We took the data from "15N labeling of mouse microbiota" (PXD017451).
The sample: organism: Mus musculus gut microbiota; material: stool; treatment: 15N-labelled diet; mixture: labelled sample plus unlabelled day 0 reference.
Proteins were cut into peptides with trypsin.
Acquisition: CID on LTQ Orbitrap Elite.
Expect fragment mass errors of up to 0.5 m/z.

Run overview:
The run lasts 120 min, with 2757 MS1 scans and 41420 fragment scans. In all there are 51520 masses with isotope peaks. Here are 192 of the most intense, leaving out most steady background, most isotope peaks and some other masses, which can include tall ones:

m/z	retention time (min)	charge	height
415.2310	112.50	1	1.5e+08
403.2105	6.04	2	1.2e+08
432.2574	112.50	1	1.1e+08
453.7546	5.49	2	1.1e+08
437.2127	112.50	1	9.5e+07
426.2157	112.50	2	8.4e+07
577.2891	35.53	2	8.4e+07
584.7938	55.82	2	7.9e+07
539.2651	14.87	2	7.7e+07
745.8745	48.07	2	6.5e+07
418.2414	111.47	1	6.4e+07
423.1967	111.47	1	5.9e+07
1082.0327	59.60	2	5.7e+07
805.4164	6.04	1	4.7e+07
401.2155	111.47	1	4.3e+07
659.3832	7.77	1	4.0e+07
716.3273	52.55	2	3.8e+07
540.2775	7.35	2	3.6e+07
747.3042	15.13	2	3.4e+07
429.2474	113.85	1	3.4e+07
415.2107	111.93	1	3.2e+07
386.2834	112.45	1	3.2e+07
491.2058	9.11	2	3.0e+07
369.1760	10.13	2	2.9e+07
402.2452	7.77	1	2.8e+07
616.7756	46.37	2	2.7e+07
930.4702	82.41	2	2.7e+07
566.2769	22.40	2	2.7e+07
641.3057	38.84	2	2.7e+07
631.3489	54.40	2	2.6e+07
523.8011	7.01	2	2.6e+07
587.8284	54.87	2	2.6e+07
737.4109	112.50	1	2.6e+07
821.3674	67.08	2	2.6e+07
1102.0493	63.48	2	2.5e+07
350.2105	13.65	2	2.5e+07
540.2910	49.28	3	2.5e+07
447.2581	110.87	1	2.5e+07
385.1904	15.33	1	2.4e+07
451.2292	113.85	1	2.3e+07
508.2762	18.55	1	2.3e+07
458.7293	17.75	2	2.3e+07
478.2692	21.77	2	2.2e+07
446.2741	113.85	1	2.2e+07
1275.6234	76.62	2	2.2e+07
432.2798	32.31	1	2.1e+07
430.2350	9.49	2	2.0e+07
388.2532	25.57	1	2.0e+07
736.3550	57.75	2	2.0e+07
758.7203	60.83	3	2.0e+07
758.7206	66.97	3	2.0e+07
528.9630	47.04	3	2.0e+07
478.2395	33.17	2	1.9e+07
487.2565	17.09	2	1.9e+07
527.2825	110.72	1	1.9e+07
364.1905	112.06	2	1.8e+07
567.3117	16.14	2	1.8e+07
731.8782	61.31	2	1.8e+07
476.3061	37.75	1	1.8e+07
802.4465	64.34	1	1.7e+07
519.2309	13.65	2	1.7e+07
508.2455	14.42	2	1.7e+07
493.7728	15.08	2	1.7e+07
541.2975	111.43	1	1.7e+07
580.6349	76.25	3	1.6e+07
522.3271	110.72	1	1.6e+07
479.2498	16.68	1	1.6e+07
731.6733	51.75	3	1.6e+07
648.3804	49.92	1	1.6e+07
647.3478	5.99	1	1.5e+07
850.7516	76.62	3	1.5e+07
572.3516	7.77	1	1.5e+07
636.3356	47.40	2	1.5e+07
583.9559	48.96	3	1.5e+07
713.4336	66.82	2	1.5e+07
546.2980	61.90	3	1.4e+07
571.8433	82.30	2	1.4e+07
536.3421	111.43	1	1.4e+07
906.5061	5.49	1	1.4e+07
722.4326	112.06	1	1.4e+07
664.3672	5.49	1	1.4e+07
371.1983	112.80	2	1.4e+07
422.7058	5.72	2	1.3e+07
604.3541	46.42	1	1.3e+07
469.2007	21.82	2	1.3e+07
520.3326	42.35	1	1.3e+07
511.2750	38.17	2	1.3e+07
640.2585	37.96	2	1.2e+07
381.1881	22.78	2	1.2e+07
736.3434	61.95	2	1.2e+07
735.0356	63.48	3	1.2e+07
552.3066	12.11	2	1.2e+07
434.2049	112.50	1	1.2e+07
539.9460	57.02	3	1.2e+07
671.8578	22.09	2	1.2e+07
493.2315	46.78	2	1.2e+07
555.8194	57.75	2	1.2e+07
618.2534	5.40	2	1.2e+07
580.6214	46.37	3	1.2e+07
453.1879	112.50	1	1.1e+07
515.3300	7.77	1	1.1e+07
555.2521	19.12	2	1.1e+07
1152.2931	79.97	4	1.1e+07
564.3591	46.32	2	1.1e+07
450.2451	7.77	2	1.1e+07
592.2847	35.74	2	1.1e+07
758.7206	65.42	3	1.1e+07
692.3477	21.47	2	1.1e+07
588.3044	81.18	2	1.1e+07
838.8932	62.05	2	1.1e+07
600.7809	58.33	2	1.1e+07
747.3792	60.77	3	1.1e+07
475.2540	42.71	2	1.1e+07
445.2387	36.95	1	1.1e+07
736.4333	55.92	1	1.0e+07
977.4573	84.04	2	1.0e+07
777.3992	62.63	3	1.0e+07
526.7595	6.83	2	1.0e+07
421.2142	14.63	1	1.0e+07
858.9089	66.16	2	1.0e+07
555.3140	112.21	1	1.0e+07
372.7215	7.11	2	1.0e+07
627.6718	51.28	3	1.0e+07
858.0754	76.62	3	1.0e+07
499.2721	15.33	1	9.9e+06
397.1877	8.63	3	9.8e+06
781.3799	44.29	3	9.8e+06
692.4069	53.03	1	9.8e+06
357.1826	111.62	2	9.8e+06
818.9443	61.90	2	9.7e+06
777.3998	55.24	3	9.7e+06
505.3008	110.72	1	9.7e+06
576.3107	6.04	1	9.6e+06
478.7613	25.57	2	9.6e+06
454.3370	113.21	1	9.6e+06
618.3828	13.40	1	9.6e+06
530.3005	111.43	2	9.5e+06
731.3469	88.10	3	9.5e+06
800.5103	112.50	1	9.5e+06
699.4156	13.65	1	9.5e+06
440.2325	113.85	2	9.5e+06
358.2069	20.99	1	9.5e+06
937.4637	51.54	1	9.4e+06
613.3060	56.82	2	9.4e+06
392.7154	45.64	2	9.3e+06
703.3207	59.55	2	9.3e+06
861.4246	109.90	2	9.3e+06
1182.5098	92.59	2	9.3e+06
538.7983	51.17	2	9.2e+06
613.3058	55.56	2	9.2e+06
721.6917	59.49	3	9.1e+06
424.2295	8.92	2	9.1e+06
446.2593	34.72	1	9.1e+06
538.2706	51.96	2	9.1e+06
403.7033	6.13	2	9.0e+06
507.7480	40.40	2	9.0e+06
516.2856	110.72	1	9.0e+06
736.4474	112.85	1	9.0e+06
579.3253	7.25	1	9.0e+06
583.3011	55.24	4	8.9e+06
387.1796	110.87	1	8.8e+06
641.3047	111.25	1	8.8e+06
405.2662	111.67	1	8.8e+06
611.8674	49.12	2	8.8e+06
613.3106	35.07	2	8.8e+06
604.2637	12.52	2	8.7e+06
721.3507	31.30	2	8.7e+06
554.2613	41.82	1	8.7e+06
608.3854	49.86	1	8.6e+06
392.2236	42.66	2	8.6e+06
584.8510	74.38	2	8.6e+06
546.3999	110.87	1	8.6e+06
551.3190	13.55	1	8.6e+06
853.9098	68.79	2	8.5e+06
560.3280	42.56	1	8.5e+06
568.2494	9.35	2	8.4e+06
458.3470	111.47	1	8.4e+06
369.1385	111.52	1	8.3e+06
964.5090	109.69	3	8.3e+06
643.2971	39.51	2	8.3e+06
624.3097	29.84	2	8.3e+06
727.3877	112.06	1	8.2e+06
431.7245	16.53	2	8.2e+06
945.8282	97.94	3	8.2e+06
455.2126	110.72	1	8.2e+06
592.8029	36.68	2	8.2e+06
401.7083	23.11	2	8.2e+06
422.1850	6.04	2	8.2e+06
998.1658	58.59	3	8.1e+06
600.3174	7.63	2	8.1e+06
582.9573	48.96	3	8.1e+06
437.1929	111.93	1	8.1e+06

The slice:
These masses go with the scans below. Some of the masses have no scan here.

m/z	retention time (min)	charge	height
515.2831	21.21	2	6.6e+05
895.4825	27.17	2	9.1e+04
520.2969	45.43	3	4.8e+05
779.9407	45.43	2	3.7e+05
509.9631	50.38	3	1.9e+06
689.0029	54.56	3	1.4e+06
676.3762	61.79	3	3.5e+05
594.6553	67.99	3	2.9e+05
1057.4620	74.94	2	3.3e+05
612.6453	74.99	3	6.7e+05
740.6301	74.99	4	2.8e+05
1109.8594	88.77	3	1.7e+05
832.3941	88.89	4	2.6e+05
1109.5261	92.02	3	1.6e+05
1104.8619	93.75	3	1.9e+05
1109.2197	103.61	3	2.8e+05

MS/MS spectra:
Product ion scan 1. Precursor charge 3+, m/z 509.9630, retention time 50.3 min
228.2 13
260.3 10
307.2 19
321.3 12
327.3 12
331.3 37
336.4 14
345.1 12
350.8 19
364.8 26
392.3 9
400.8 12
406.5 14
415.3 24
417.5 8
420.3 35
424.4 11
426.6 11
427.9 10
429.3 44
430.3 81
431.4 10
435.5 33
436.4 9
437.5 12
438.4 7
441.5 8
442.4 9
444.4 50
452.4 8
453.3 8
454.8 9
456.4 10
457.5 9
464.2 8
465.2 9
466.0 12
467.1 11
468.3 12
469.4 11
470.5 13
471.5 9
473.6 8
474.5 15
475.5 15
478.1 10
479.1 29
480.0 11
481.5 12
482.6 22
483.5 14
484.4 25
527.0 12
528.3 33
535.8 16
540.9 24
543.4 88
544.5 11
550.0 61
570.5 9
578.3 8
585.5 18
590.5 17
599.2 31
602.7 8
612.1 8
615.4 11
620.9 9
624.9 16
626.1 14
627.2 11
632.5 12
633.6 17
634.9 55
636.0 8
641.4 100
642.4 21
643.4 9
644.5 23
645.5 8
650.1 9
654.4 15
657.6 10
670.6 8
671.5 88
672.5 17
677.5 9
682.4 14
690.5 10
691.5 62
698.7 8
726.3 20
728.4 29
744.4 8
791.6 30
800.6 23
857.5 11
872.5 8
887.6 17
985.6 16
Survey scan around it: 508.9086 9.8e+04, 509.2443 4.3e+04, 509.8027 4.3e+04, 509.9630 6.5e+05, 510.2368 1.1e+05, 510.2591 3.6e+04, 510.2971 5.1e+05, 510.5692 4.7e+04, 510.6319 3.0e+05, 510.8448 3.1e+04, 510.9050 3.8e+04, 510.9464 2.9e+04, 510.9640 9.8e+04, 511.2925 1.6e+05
Suggested sequence: unidentified

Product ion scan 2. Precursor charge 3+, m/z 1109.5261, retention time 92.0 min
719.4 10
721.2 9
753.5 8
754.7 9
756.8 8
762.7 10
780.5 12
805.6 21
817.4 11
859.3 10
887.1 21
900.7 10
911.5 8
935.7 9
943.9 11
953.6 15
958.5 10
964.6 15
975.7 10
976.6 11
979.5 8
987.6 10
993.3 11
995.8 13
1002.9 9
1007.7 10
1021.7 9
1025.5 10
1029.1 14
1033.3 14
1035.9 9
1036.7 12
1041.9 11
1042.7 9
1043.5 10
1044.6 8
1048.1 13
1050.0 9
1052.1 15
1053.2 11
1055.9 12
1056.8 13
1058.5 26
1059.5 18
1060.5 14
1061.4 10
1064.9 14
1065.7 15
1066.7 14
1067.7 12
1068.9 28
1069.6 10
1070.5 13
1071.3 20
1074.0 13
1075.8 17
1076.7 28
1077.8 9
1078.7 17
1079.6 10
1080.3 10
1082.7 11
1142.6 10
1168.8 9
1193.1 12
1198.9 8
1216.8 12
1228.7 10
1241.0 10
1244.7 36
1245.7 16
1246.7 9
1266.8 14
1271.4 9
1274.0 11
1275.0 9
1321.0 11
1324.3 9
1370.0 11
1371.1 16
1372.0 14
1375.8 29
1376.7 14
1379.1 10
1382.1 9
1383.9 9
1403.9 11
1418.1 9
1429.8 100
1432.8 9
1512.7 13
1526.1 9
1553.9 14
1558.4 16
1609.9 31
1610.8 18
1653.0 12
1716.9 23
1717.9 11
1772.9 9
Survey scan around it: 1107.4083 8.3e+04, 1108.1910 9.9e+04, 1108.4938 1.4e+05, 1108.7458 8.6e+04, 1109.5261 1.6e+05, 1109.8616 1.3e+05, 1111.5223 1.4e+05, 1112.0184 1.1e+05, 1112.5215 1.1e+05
Suggested sequence: DRDIAM[Oxidation]VFQNYALYPHMSVYDNMAFGLK isolated at M+1
Estimated probability: 50%
Close rivals: DRDIAM[Oxidation]VFQN[Deamidated]YALYPHMSVYDNMAFGLK (35%)
The 1 Da shift has two readings: isotope or deamidation.
Peaks accounted for (top candidate): 780.5: y7, 1244.7: y11, 1375.8: y12, 1512.7: y13, 1609.9: y14, 805.6: y14^2, 1772.9: y15, 887.1: y15^2, 964.6: b8, 1553.9: b13, 1716.9: b14, 859.3: b14^2, 1041.9: b17^2, 1245.7: y11 M+1, 1376.7: y12 M+1, 1610.8: y14 M+1, 1717.9: b14 M+1

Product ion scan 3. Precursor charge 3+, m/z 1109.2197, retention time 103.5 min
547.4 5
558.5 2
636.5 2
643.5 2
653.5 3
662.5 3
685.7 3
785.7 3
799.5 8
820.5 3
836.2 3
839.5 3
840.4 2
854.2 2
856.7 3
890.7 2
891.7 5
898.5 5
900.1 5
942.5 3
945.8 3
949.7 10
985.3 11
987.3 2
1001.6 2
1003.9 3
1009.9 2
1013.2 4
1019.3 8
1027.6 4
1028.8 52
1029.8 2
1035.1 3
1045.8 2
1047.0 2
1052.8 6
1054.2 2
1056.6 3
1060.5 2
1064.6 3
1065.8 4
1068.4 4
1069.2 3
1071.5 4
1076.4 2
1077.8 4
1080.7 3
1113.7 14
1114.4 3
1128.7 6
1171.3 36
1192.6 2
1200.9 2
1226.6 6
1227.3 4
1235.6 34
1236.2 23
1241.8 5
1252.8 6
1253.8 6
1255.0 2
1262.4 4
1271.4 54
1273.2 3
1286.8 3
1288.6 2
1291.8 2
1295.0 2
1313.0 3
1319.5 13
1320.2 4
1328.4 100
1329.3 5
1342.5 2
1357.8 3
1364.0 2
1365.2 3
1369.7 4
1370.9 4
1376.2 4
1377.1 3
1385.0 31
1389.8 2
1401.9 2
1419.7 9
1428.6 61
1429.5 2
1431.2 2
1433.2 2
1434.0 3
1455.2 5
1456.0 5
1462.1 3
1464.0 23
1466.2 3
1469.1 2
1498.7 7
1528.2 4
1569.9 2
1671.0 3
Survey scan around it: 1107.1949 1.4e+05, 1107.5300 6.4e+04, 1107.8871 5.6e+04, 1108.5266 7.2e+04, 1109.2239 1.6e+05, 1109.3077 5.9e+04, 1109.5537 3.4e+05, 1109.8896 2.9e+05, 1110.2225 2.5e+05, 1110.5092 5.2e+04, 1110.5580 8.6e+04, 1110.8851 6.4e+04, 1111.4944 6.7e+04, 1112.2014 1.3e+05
Suggested sequence: GLTQASLNAQ[Deamidated]DGISAVQTAEGALTEVHDMLQR
Estimated probability: 70%
Close rivals: GLTQASLNAQDGISAVQ[Deamidated]TAEGALTEVHDMLQR (20%)
The peaks do not settle the modification site.
Peaks accounted for (top candidate): 547.4: y4, 799.5: y6, 898.5: y7, 1027.6: y8, 1128.7: y9, 1369.7: y12, 1498.7: y13, 1671.0: y15, 949.7: y17^2, 985.3: y18^2, 1028.8: y19^2, 1113.7: y21^2, 1171.3: y22^2, 1235.6: y23^2, 1271.4: y24^2, 1328.4: y25^2, 1385.0: y26^2, 1464.0: y28^2, 1357.8: b14, 1319.5: y25-H2O^2, 1019.3: y29^3 or y19-H2O^2, 1419.7: y27-NH3^2 or y27-H2O^2, 1428.6: b15 or y27^2, 1370.9: y12 M+1

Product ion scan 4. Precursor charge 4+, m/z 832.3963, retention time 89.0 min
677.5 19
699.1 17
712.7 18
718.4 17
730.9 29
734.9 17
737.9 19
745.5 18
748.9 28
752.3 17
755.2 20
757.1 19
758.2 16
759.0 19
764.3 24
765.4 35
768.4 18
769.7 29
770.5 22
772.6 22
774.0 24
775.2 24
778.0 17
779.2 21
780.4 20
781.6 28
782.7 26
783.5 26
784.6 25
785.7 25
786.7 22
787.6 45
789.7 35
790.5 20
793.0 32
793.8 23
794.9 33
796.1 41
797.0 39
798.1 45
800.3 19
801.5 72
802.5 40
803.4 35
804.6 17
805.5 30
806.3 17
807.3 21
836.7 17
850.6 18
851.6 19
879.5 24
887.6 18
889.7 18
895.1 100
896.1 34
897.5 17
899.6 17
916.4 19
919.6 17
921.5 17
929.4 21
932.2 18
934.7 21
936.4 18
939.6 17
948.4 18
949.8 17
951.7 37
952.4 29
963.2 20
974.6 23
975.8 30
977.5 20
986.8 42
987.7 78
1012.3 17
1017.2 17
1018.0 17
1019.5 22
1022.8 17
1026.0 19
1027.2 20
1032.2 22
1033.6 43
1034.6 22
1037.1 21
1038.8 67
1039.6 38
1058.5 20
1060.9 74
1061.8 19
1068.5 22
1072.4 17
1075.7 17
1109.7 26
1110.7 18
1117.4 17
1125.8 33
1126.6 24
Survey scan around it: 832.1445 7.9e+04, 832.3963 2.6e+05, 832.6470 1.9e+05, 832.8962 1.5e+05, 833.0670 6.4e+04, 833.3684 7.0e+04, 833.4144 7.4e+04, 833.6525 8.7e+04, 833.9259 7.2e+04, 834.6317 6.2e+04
Suggested sequence: DRDIAMVFQNYALYPHMSVYDNM[Oxidation]AFGLK isolated at M+1
Estimated probability: 70%
Close rivals: DRDIAMVFQNYALYPHM[Oxidation]SVYDNMAFGLK isolated at M+1 (25%)
The peaks do not settle the modification site.
Peaks accounted for (top candidate): 895.1: y15^2, 951.7: y16^2, 986.8: y17^2, 1125.8: y19^2, 801.5: b7, 948.4: b8, 899.6: b15^2, 1033.6: b17^2, 802.5: b7 M+1

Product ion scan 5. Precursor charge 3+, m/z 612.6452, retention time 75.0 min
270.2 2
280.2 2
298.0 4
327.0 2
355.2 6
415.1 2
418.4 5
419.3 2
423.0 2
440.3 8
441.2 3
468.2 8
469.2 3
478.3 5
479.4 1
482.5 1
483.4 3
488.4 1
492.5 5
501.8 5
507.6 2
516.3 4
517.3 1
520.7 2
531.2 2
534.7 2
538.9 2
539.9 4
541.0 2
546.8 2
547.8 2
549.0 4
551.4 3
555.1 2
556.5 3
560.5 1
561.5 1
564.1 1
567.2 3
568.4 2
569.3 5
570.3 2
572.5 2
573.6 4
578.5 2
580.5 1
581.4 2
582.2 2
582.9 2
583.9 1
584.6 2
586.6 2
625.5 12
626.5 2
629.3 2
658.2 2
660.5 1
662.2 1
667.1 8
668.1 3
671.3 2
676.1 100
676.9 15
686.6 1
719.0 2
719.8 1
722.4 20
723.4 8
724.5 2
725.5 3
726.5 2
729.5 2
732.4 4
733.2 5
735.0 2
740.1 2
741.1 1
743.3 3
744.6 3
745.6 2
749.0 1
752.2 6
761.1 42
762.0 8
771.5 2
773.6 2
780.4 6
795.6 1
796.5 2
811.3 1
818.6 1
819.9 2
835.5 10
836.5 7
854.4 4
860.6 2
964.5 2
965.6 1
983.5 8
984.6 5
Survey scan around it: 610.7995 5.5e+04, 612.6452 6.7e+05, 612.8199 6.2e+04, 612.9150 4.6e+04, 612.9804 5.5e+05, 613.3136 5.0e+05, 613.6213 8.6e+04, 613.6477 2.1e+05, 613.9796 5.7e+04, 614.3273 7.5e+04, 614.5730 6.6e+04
Suggested sequence: EWGLTREELDEFALK
Estimated probability: 99%
Close rivals: nothing close
Peaks accounted for: 478.3: y4, 722.4: y6, 835.5: y7, 418.4: y7^2, 625.5: y10^2, 676.1: y11^2, 732.4: y12^2, 761.1: y13^2, 743.3: b6, 468.2: b4-H2O, 569.3: b5-H2O, 469.2: b4-H2O M+1, 479.4: y4 M+1, 570.3: b5-H2O M+1, 723.4: y6 M+1

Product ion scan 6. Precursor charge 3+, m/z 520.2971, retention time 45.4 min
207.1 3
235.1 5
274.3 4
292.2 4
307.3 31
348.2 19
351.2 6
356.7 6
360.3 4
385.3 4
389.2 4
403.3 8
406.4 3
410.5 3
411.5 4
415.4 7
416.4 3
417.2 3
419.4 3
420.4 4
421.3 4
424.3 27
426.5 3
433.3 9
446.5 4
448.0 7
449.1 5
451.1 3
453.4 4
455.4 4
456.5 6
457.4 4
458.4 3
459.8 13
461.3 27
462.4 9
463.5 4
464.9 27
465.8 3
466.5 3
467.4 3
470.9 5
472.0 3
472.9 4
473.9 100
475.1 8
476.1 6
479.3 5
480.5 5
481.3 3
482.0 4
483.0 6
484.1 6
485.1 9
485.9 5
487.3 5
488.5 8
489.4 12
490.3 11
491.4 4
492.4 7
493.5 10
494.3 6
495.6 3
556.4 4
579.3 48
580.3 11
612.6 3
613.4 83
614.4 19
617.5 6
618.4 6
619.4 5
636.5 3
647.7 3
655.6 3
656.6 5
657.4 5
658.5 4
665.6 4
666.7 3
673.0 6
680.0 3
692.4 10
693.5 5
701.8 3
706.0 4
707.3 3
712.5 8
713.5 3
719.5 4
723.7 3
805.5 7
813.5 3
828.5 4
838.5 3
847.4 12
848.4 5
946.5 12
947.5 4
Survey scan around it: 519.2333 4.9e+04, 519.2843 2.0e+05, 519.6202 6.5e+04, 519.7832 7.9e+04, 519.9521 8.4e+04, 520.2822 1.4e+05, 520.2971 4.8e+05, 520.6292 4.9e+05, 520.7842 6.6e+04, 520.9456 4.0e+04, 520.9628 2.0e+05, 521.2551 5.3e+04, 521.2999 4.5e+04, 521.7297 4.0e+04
Suggested sequence: RIGGATYQVPIEVR
Estimated probability: 98%
Close rivals: nothing close
Peaks accounted for: 274.3: y2, 403.3: y3, 613.4: y5, 307.3: y5^2, 712.5: y6, 556.4: b6, 847.4: b8, 424.3: b8^2, 946.5: b9, 473.9: b9^2, 579.3: b11^2, 493.5: y8-H2O^2, 464.9: b9-H2O^2, 614.4: y5 M+1, 713.5: y6 M+1, 848.4: b8 M+1, 947.5: b9 M+1

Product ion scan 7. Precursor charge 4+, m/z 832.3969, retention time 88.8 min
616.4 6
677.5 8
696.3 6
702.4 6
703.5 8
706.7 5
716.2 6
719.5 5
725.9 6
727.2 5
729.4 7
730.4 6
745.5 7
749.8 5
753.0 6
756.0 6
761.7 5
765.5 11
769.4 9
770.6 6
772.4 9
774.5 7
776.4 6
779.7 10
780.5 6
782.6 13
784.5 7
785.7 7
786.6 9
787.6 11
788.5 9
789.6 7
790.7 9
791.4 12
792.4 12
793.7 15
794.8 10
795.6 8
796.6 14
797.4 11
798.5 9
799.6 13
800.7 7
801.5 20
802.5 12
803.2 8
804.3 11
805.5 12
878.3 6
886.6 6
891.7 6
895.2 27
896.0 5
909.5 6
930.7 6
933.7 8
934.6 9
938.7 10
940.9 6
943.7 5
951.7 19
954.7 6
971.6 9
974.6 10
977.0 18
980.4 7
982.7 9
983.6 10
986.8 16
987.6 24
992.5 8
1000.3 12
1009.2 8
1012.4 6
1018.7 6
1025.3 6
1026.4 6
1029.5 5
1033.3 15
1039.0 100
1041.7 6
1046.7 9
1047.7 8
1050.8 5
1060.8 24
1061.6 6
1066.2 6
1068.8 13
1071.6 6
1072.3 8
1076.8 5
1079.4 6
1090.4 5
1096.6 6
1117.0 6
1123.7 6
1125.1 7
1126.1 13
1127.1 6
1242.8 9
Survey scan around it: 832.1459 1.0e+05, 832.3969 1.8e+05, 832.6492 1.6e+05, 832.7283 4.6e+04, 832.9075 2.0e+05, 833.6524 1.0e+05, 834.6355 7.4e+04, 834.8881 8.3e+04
Suggested sequence: DRDIAMVFQNYALYPHMSVYDNM[Oxidation]AFGLK isolated at M+1
Estimated probability: 50%
Close rivals: DRDIAMVFQNYALYPHM[Oxidation]SVYDNMAFGLK isolated at M+1 (40%); DRDIAMVFQNYALYPHMSVYDN[Deamidated]M[Oxidation]AFGLK (5%)
Peaks accounted for (top candidate): 796.6: y7, 895.2: y15^2, 951.7: y16^2, 702.4: b6, 801.5: b7, 677.5: b11^2, 769.4: b13^2, 802.5: b7 M+1

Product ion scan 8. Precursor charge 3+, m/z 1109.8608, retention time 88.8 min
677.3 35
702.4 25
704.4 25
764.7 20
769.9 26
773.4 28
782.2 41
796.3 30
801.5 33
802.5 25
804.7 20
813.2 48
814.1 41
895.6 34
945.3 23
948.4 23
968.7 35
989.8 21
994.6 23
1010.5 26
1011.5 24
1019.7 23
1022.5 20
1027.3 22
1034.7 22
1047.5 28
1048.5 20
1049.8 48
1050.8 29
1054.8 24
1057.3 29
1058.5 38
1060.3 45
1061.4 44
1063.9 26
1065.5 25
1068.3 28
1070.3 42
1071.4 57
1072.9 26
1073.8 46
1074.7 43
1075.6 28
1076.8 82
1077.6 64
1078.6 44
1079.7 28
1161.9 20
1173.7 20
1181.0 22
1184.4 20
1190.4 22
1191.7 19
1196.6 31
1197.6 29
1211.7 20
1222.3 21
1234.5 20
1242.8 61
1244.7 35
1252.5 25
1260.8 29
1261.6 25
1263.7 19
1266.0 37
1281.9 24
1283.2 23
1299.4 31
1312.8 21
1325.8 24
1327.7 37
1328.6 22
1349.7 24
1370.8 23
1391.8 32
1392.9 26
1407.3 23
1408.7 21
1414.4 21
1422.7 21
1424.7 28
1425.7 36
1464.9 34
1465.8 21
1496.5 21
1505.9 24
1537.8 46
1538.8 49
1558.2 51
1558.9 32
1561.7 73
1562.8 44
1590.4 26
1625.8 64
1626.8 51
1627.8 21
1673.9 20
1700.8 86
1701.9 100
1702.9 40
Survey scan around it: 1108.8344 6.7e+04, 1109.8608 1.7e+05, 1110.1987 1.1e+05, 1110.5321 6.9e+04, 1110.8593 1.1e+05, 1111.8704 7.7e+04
Suggested sequence: DRDIAMVFQN[Deamidated]YALYPHMSVYDNM[Oxidation]AFGLK isolated at M+1
Estimated probability: 60%
Close rivals: DRDIAMVFQNYALYPHMSVYDNM[Oxidation]AFGLK isolated at M+2 (15%); DRDIAMVFQ[Deamidated]NYALYPHMSVYDNM[Oxidation]AFGLK isolated at M+1 (5%)
The 1 Da shift has two readings: isotope or deamidation.
Peaks accounted for (top candidate): 1173.7: y10, 1260.8: y11, 1391.8: y12, 1625.8: y14, 1190.4: y20^2, 1263.7: y21^2, 1414.4: y24^2, 1071.4: y27^3, 702.4: b6, 801.5: b7, 1191.7: b10, 1425.7: b12, 1538.8: b13, 769.9: b13^2, 1701.9: b14, 968.7: b16^2, 1266.0: b21^2, 1505.9: b25^2, 1408.7: b12-NH3, 1261.6: y11 M+1, 1392.9: y12 M+1, 1626.8: y14 M+1, 1702.9: b14 M+1

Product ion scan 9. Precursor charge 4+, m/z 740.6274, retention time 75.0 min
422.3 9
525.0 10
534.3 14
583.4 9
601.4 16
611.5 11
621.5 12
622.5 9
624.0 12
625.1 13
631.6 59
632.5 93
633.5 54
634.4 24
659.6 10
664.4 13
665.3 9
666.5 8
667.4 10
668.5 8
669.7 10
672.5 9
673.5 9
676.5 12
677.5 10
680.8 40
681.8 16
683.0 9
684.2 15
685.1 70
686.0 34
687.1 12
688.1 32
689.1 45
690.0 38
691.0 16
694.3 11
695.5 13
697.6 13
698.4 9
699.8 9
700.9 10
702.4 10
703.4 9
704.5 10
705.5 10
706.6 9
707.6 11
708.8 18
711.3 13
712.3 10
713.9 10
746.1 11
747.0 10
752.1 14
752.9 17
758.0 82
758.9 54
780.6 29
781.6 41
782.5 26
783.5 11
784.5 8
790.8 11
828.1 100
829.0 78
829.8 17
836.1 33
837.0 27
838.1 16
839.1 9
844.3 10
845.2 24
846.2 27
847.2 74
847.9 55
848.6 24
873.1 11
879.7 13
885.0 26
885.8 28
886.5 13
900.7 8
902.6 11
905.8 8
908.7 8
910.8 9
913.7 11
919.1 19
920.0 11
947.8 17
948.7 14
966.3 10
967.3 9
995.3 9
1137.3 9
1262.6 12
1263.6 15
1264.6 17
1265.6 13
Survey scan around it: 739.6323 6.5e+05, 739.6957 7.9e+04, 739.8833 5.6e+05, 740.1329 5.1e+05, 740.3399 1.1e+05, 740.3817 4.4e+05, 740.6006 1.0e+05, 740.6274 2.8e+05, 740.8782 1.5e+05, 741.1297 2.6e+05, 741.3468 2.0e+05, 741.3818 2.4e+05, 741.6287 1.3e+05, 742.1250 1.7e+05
Suggested sequence: unassigned

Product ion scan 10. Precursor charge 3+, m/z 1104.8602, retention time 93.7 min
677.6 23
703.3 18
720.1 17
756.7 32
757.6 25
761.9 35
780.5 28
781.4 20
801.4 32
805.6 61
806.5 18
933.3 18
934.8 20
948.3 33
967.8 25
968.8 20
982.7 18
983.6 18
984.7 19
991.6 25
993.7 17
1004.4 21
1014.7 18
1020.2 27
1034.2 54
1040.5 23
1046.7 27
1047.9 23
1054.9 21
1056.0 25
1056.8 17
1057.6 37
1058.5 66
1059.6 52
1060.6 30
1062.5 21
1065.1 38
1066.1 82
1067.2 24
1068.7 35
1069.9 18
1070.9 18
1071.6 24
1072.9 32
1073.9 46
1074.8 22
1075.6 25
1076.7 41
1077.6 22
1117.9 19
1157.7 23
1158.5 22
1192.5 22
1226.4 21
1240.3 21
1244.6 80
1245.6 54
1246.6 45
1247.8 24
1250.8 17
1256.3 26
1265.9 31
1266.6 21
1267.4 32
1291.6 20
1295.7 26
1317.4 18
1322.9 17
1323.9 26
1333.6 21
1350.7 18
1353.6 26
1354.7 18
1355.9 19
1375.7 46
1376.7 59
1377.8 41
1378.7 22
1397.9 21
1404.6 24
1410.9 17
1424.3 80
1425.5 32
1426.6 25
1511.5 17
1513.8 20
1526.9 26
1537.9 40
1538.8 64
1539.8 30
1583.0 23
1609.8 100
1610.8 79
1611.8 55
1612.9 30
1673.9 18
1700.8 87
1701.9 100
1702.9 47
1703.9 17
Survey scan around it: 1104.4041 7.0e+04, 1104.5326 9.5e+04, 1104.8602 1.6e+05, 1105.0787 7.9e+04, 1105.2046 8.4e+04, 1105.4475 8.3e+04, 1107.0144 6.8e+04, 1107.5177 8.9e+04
Suggested sequence: DRDIAMVFQN[Deamidated]YALYPHMSVYDNMAFGLK isolated at M+2
Estimated probability: 60%
Close rivals: DRDIAMVFQNYALYPHMSVYDNMAFGLK isolated at M+3 (25%)
The 1 Da shift has two readings: isotope or deamidation.
Peaks accounted for (top candidate): 780.5: y7, 1058.5: y9, 1157.7: y10, 1244.6: y11, 1375.7: y12, 1609.8: y14, 805.6: y14^2, 1066.1: y27^3, 801.4: b7, 1076.7: b9, 1538.8: b13, 1701.9: b14, 1034.2: b17^2, 1266.6: b21^2, 1424.3: b24^2, 1583.0: b27^2, 1040.5: y9-H2O, 1059.6: y9 M+1, 1245.6: y11 M+1, 1539.8: b13 M+1, 1610.8: y14 M+1, 1702.9: b14 M+1

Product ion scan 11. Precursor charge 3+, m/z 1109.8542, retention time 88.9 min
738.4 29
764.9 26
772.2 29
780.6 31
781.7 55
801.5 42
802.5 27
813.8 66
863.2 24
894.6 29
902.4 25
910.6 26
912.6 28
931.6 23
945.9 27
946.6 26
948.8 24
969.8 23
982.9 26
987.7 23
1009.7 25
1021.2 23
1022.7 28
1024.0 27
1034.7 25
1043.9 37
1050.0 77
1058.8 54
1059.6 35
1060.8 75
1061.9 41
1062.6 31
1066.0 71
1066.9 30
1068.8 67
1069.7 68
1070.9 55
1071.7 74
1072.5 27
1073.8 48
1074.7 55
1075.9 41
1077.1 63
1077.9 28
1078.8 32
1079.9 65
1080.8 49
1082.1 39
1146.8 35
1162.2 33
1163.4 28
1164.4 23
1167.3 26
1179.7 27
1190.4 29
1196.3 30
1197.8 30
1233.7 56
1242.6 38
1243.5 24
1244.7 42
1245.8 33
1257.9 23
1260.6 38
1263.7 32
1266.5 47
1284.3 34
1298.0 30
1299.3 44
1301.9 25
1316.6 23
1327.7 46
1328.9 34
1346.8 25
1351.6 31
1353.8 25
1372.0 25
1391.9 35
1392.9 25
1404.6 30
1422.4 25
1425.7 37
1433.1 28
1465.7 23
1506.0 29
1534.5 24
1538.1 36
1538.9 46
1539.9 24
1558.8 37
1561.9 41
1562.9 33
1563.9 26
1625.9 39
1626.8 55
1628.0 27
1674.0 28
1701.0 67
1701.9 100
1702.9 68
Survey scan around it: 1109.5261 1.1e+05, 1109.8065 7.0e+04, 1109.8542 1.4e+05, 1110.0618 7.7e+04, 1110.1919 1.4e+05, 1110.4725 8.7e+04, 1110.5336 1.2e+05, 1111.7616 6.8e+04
Suggested sequence: DRDIAMVFQN[Deamidated]YALYPHMSVYDNM[Oxidation]AFGLK isolated at M+1
Estimated probability: 40%
Close rivals: DRDIAMVFQNYALYPHMSVYDN[Deamidated]M[Oxidation]AFGLK isolated at M+1 (10%); DRDIAMVFQ[Deamidated]NYALYPHMSVYDNM[Oxidation]AFGLK isolated at M+1 (10%); DRDIAMVFQNYALYPHMSVYDNM[Oxidation]AFGLK isolated at M+2 (5%)
The 1 Da shift has two readings: isotope or deamidation.
Peaks accounted for (top candidate): 1074.7: y9, 1260.6: y11, 1391.9: y12, 1625.9: y14, 813.8: y14^2, 1068.8: y18^2, 1190.4: y20^2, 1263.7: y21^2, 801.5: b7, 948.8: b8, 1425.7: b12, 1538.9: b13, 1701.9: b14, 1266.5: b21^2, 1506.0: b25^2, 1534.5: b26^2, 894.6: y8-NH3, 931.6: b8-NH3 or b23^3, 802.5: b7 M+1, 1075.9: y9 M+1, 1392.9: y12 M+1, 1539.9: b13 M+1, 1702.9: b14 M+1

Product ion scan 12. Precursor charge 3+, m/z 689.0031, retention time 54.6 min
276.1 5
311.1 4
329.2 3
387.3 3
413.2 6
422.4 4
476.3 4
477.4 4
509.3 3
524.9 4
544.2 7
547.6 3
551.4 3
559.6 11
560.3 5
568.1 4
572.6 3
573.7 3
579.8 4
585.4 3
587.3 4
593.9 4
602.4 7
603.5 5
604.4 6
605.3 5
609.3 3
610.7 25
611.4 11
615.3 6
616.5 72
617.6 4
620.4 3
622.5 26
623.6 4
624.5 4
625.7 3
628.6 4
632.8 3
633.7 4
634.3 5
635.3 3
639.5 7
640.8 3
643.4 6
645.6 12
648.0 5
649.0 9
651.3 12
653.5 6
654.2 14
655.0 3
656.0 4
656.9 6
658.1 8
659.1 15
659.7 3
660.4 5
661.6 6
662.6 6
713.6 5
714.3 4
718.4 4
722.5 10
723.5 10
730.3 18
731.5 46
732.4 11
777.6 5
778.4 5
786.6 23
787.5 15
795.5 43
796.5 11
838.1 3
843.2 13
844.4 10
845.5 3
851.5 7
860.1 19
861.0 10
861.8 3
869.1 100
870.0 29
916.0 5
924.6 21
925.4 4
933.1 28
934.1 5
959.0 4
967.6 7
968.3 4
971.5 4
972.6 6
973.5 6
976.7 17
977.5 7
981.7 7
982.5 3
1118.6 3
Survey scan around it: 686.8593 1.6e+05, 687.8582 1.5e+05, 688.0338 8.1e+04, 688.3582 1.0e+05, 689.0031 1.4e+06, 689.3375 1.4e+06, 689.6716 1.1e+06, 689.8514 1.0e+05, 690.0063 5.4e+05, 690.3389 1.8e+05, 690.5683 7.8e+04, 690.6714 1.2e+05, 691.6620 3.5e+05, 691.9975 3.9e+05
Suggested sequence: LSQFQNTQFQLADMHTR
Estimated probability: 99%
Close rivals: nothing close
Peaks accounted for: 276.1: y2, 544.2: y4, 659.1: y5, 730.3: y6, 843.2: y7, 971.5: y8, 559.6: y9^2, 731.5: y12^2, 795.5: y13^2, 869.1: y14^2, 933.1: y15^2, 622.5: y15^3, 976.7: y16^2, 651.3: y16^3, 616.5: y15-H2O^3 or y15-NH3^3

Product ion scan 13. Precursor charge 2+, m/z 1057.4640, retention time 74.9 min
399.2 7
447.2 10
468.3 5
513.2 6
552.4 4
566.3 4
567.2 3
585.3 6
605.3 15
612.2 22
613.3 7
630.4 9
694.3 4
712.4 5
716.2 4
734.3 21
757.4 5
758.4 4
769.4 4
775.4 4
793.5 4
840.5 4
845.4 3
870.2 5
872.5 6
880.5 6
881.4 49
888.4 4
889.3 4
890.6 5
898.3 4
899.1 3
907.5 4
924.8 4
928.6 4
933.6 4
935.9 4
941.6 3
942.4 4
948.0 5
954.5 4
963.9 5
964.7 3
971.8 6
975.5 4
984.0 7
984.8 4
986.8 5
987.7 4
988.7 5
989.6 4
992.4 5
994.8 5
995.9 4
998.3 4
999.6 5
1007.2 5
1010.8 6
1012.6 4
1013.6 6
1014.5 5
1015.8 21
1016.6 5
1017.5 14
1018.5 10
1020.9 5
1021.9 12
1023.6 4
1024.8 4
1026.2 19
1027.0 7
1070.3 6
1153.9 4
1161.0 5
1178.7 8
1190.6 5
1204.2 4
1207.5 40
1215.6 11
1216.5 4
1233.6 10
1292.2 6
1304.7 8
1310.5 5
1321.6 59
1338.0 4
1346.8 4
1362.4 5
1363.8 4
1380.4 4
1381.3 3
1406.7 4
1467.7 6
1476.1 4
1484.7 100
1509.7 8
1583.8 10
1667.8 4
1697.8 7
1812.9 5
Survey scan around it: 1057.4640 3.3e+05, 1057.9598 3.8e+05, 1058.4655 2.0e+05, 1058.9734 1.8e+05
Suggested sequence: ETADNVYNYYFESAGGWK
Estimated probability: 99%
Close rivals: nothing close
Peaks accounted for: 447.2: y4, 605.3: y6, 734.3: y7, 881.4: y8, 1207.5: y10, 1321.6: y11, 1484.7: y12, 1583.8: y13, 1697.8: y14, 942.4: y16^2, 630.4: b6, 793.5: b7, 907.5: b8, 1233.6: b10, 1509.7: b12, 1667.8: b14, 1190.6: y10-NH3, 1304.7: y11-NH3, 1467.7: y12-NH3, 399.2: b4-H2O, 513.2: b5-H2O, 612.2: b6-H2O, 775.4: b7-H2O, 889.3: b8-H2O, 1215.6: b10-H2O

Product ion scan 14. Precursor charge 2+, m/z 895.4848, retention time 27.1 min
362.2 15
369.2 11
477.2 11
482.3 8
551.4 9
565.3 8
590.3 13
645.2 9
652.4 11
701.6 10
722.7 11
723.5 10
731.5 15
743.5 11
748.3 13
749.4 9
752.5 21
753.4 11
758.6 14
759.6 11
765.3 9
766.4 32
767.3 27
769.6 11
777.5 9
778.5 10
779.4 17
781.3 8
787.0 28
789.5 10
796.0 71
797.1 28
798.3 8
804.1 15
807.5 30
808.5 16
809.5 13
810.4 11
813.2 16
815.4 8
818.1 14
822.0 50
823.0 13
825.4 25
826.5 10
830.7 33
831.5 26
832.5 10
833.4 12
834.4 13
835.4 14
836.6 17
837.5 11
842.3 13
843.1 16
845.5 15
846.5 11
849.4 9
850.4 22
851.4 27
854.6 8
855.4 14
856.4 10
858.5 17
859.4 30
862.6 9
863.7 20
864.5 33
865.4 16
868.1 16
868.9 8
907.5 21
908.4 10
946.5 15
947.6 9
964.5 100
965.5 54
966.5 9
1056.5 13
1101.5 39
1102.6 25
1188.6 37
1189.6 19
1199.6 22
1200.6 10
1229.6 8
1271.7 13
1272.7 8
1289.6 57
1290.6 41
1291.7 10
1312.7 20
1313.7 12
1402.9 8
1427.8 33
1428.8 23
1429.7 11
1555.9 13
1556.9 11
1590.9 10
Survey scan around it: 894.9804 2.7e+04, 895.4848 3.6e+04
Suggested sequence: VVSTITSHGPGYLDKSK isolated at M+1
Estimated probability: 99%
Close rivals: nothing close
Peaks accounted for: 362.2: y3, 477.2: y4, 590.3: y5, 753.4: y6, 810.4: y7, 907.5: y8, 964.5: y9, 1101.5: y10, 551.4: y10^2, 1188.6: y11, 1289.6: y12, 752.5: y14^2, 1590.9: y15, 796.0: y15^2, 845.5: y16^2, 825.4: b8, 1199.6: b12, 1312.7: b13, 1427.8: b14, 1555.9: b15, 822.0: b16^2, 946.5: y9-H2O, 369.2: b4-H2O, 482.3: b5-H2O, 807.5: b8-H2O, 864.5: b9-H2O, 808.5: b8-H2O M+1, 826.5: b8 M+1, 865.4: b9-H2O M+1, 908.4: y8 M+1, 947.6: y9-H2O M+1, 965.5: y9 M+1, 1102.6: y10 M+1, 1189.6: y11 M+1, 1200.6: b12 M+1, 1290.6: y12 M+1, 1313.7: b13 M+1, 1428.8: b14 M+1, 1556.9: b15 M+1

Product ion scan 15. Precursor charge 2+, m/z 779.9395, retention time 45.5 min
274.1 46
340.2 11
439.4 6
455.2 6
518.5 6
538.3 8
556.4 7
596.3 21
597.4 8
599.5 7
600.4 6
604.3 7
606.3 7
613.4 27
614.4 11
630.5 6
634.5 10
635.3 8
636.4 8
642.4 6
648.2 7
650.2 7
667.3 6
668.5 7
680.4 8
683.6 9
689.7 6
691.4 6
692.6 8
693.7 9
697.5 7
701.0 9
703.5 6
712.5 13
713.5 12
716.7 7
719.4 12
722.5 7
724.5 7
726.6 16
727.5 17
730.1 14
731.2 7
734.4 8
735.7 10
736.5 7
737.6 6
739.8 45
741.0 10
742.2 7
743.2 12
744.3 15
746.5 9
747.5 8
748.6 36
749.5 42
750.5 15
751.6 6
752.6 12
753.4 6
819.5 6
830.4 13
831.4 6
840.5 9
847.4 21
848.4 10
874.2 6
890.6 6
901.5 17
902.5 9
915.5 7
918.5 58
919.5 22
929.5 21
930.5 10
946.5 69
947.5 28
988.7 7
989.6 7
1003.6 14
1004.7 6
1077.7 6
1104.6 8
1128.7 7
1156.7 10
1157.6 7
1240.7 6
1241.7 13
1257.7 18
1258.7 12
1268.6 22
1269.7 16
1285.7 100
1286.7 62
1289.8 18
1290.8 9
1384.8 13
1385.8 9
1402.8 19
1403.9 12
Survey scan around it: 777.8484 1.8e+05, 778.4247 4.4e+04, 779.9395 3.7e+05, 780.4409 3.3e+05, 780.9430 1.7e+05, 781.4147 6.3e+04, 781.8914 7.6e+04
Same neutral mass as scan 6, in a different charge state and at about the same time. Shared peaks include that scan's b6, b8, b9, y2, y5 and y6.
Suggested sequence: RIGGATYQVPIEVR
Estimated probability: 99%
Close rivals: nothing close
Peaks accounted for: 274.1: y2, 613.4: y5, 712.5: y6, 840.5: y7, 1003.6: y8, 1104.6: y9, 1289.8: y12, 1402.8: y13, 455.2: b5, 556.4: b6, 719.4: b7, 847.4: b8, 946.5: b9, 1156.7: b11, 1285.7: b12, 1384.8: b13, 538.3: b6-H2O, 830.4: b8-NH3, 929.5: b9-NH3, 1268.6: b12-NH3, 691.4: a7, 819.5: a8, 918.5: a9, 1128.7: a11, 1257.7: a12, 614.4: y5 M+1, 831.4: b8-NH3 M+1, 848.4: b8 M+1, 930.5: b9-NH3 M+1, 947.5: b9 M+1, 1004.7: y8 M+1, 1269.7: b12-NH3 M+1, 1286.7: b12 M+1, 1290.8: y12 M+1, 1385.8: b13 M+1, 1403.9: y13 M+1

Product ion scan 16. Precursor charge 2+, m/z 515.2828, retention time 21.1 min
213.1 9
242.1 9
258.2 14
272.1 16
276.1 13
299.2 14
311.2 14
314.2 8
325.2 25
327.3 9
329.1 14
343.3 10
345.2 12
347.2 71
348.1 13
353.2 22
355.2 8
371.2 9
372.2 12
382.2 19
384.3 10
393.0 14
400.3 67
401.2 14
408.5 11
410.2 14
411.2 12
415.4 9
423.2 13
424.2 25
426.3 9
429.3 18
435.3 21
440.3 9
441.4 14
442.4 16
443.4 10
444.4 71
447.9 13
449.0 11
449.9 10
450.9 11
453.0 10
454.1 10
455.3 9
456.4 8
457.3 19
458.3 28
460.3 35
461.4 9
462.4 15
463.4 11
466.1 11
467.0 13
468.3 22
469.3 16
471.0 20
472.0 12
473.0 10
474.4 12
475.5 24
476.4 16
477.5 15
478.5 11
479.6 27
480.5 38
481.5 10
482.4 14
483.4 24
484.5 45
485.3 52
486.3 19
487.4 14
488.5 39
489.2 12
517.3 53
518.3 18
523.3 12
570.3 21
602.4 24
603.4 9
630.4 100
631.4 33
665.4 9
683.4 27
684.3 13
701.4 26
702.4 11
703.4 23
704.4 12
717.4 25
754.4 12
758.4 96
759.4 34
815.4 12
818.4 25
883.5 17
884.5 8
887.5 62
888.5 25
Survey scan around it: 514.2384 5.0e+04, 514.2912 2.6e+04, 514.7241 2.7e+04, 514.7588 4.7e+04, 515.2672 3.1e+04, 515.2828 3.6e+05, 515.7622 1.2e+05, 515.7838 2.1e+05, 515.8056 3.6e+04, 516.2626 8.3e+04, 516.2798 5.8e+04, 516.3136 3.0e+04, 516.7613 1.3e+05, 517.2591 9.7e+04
Suggested sequence: AAEGAIGIAEK
Estimated probability: 99%
Close rivals: nothing close
Peaks accounted for: 276.1: y2, 347.2: y3, 460.3: y4, 517.3: y5, 630.4: y6, 701.4: y7, 758.4: y8, 887.5: y9, 444.4: y9^2, 272.1: b3, 329.1: b4, 400.3: b5, 570.3: b7, 683.4: b8, 754.4: b9, 883.5: b10, 311.2: b4-H2O, 382.2: b5-H2O, 401.2: b5 M+1, 461.4: y4 M+1, 518.3: y5 M+1, 631.4: y6 M+1, 684.3: b8 M+1, 702.4: y7 M+1, 759.4: y8 M+1, 884.5: b10 M+1, 888.5: y9 M+1

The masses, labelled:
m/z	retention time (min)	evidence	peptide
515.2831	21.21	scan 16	AAEGAIGIAEK
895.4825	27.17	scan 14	VVSTITSHGPGYLDKSK isolated at M+1
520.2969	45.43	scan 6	RIGGATYQVPIEVR
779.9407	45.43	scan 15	RIGGATYQVPIEVR
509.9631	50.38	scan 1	unlabelled
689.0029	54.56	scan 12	LSQFQNTQFQLADMHTR
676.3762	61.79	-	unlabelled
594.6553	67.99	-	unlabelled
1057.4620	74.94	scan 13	ETADNVYNYYFESAGGWK
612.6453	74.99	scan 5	EWGLTREELDEFALK
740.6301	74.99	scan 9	unlabelled
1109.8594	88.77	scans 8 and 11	DRDIAMVFQN[Deamidated]YALYPHMSVYDNM[Oxidation]AFGLK isolated at M+1 (uncertain)
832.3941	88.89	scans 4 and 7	DRDIAMVFQNYALYPHMSVYDNM[Oxidation]AFGLK isolated at M+1 (site uncertain)
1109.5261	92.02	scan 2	DRDIAM[Oxidation]VFQNYALYPHMSVYDNMAFGLK isolated at M+1 (uncertain)
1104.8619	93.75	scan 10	DRDIAMVFQN[Deamidated]YALYPHMSVYDNMAFGLK isolated at M+2 (uncertain)
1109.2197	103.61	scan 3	GLTQASLNAQ[Deamidated]DGISAVQTAEGALTEVHDMLQR (site uncertain)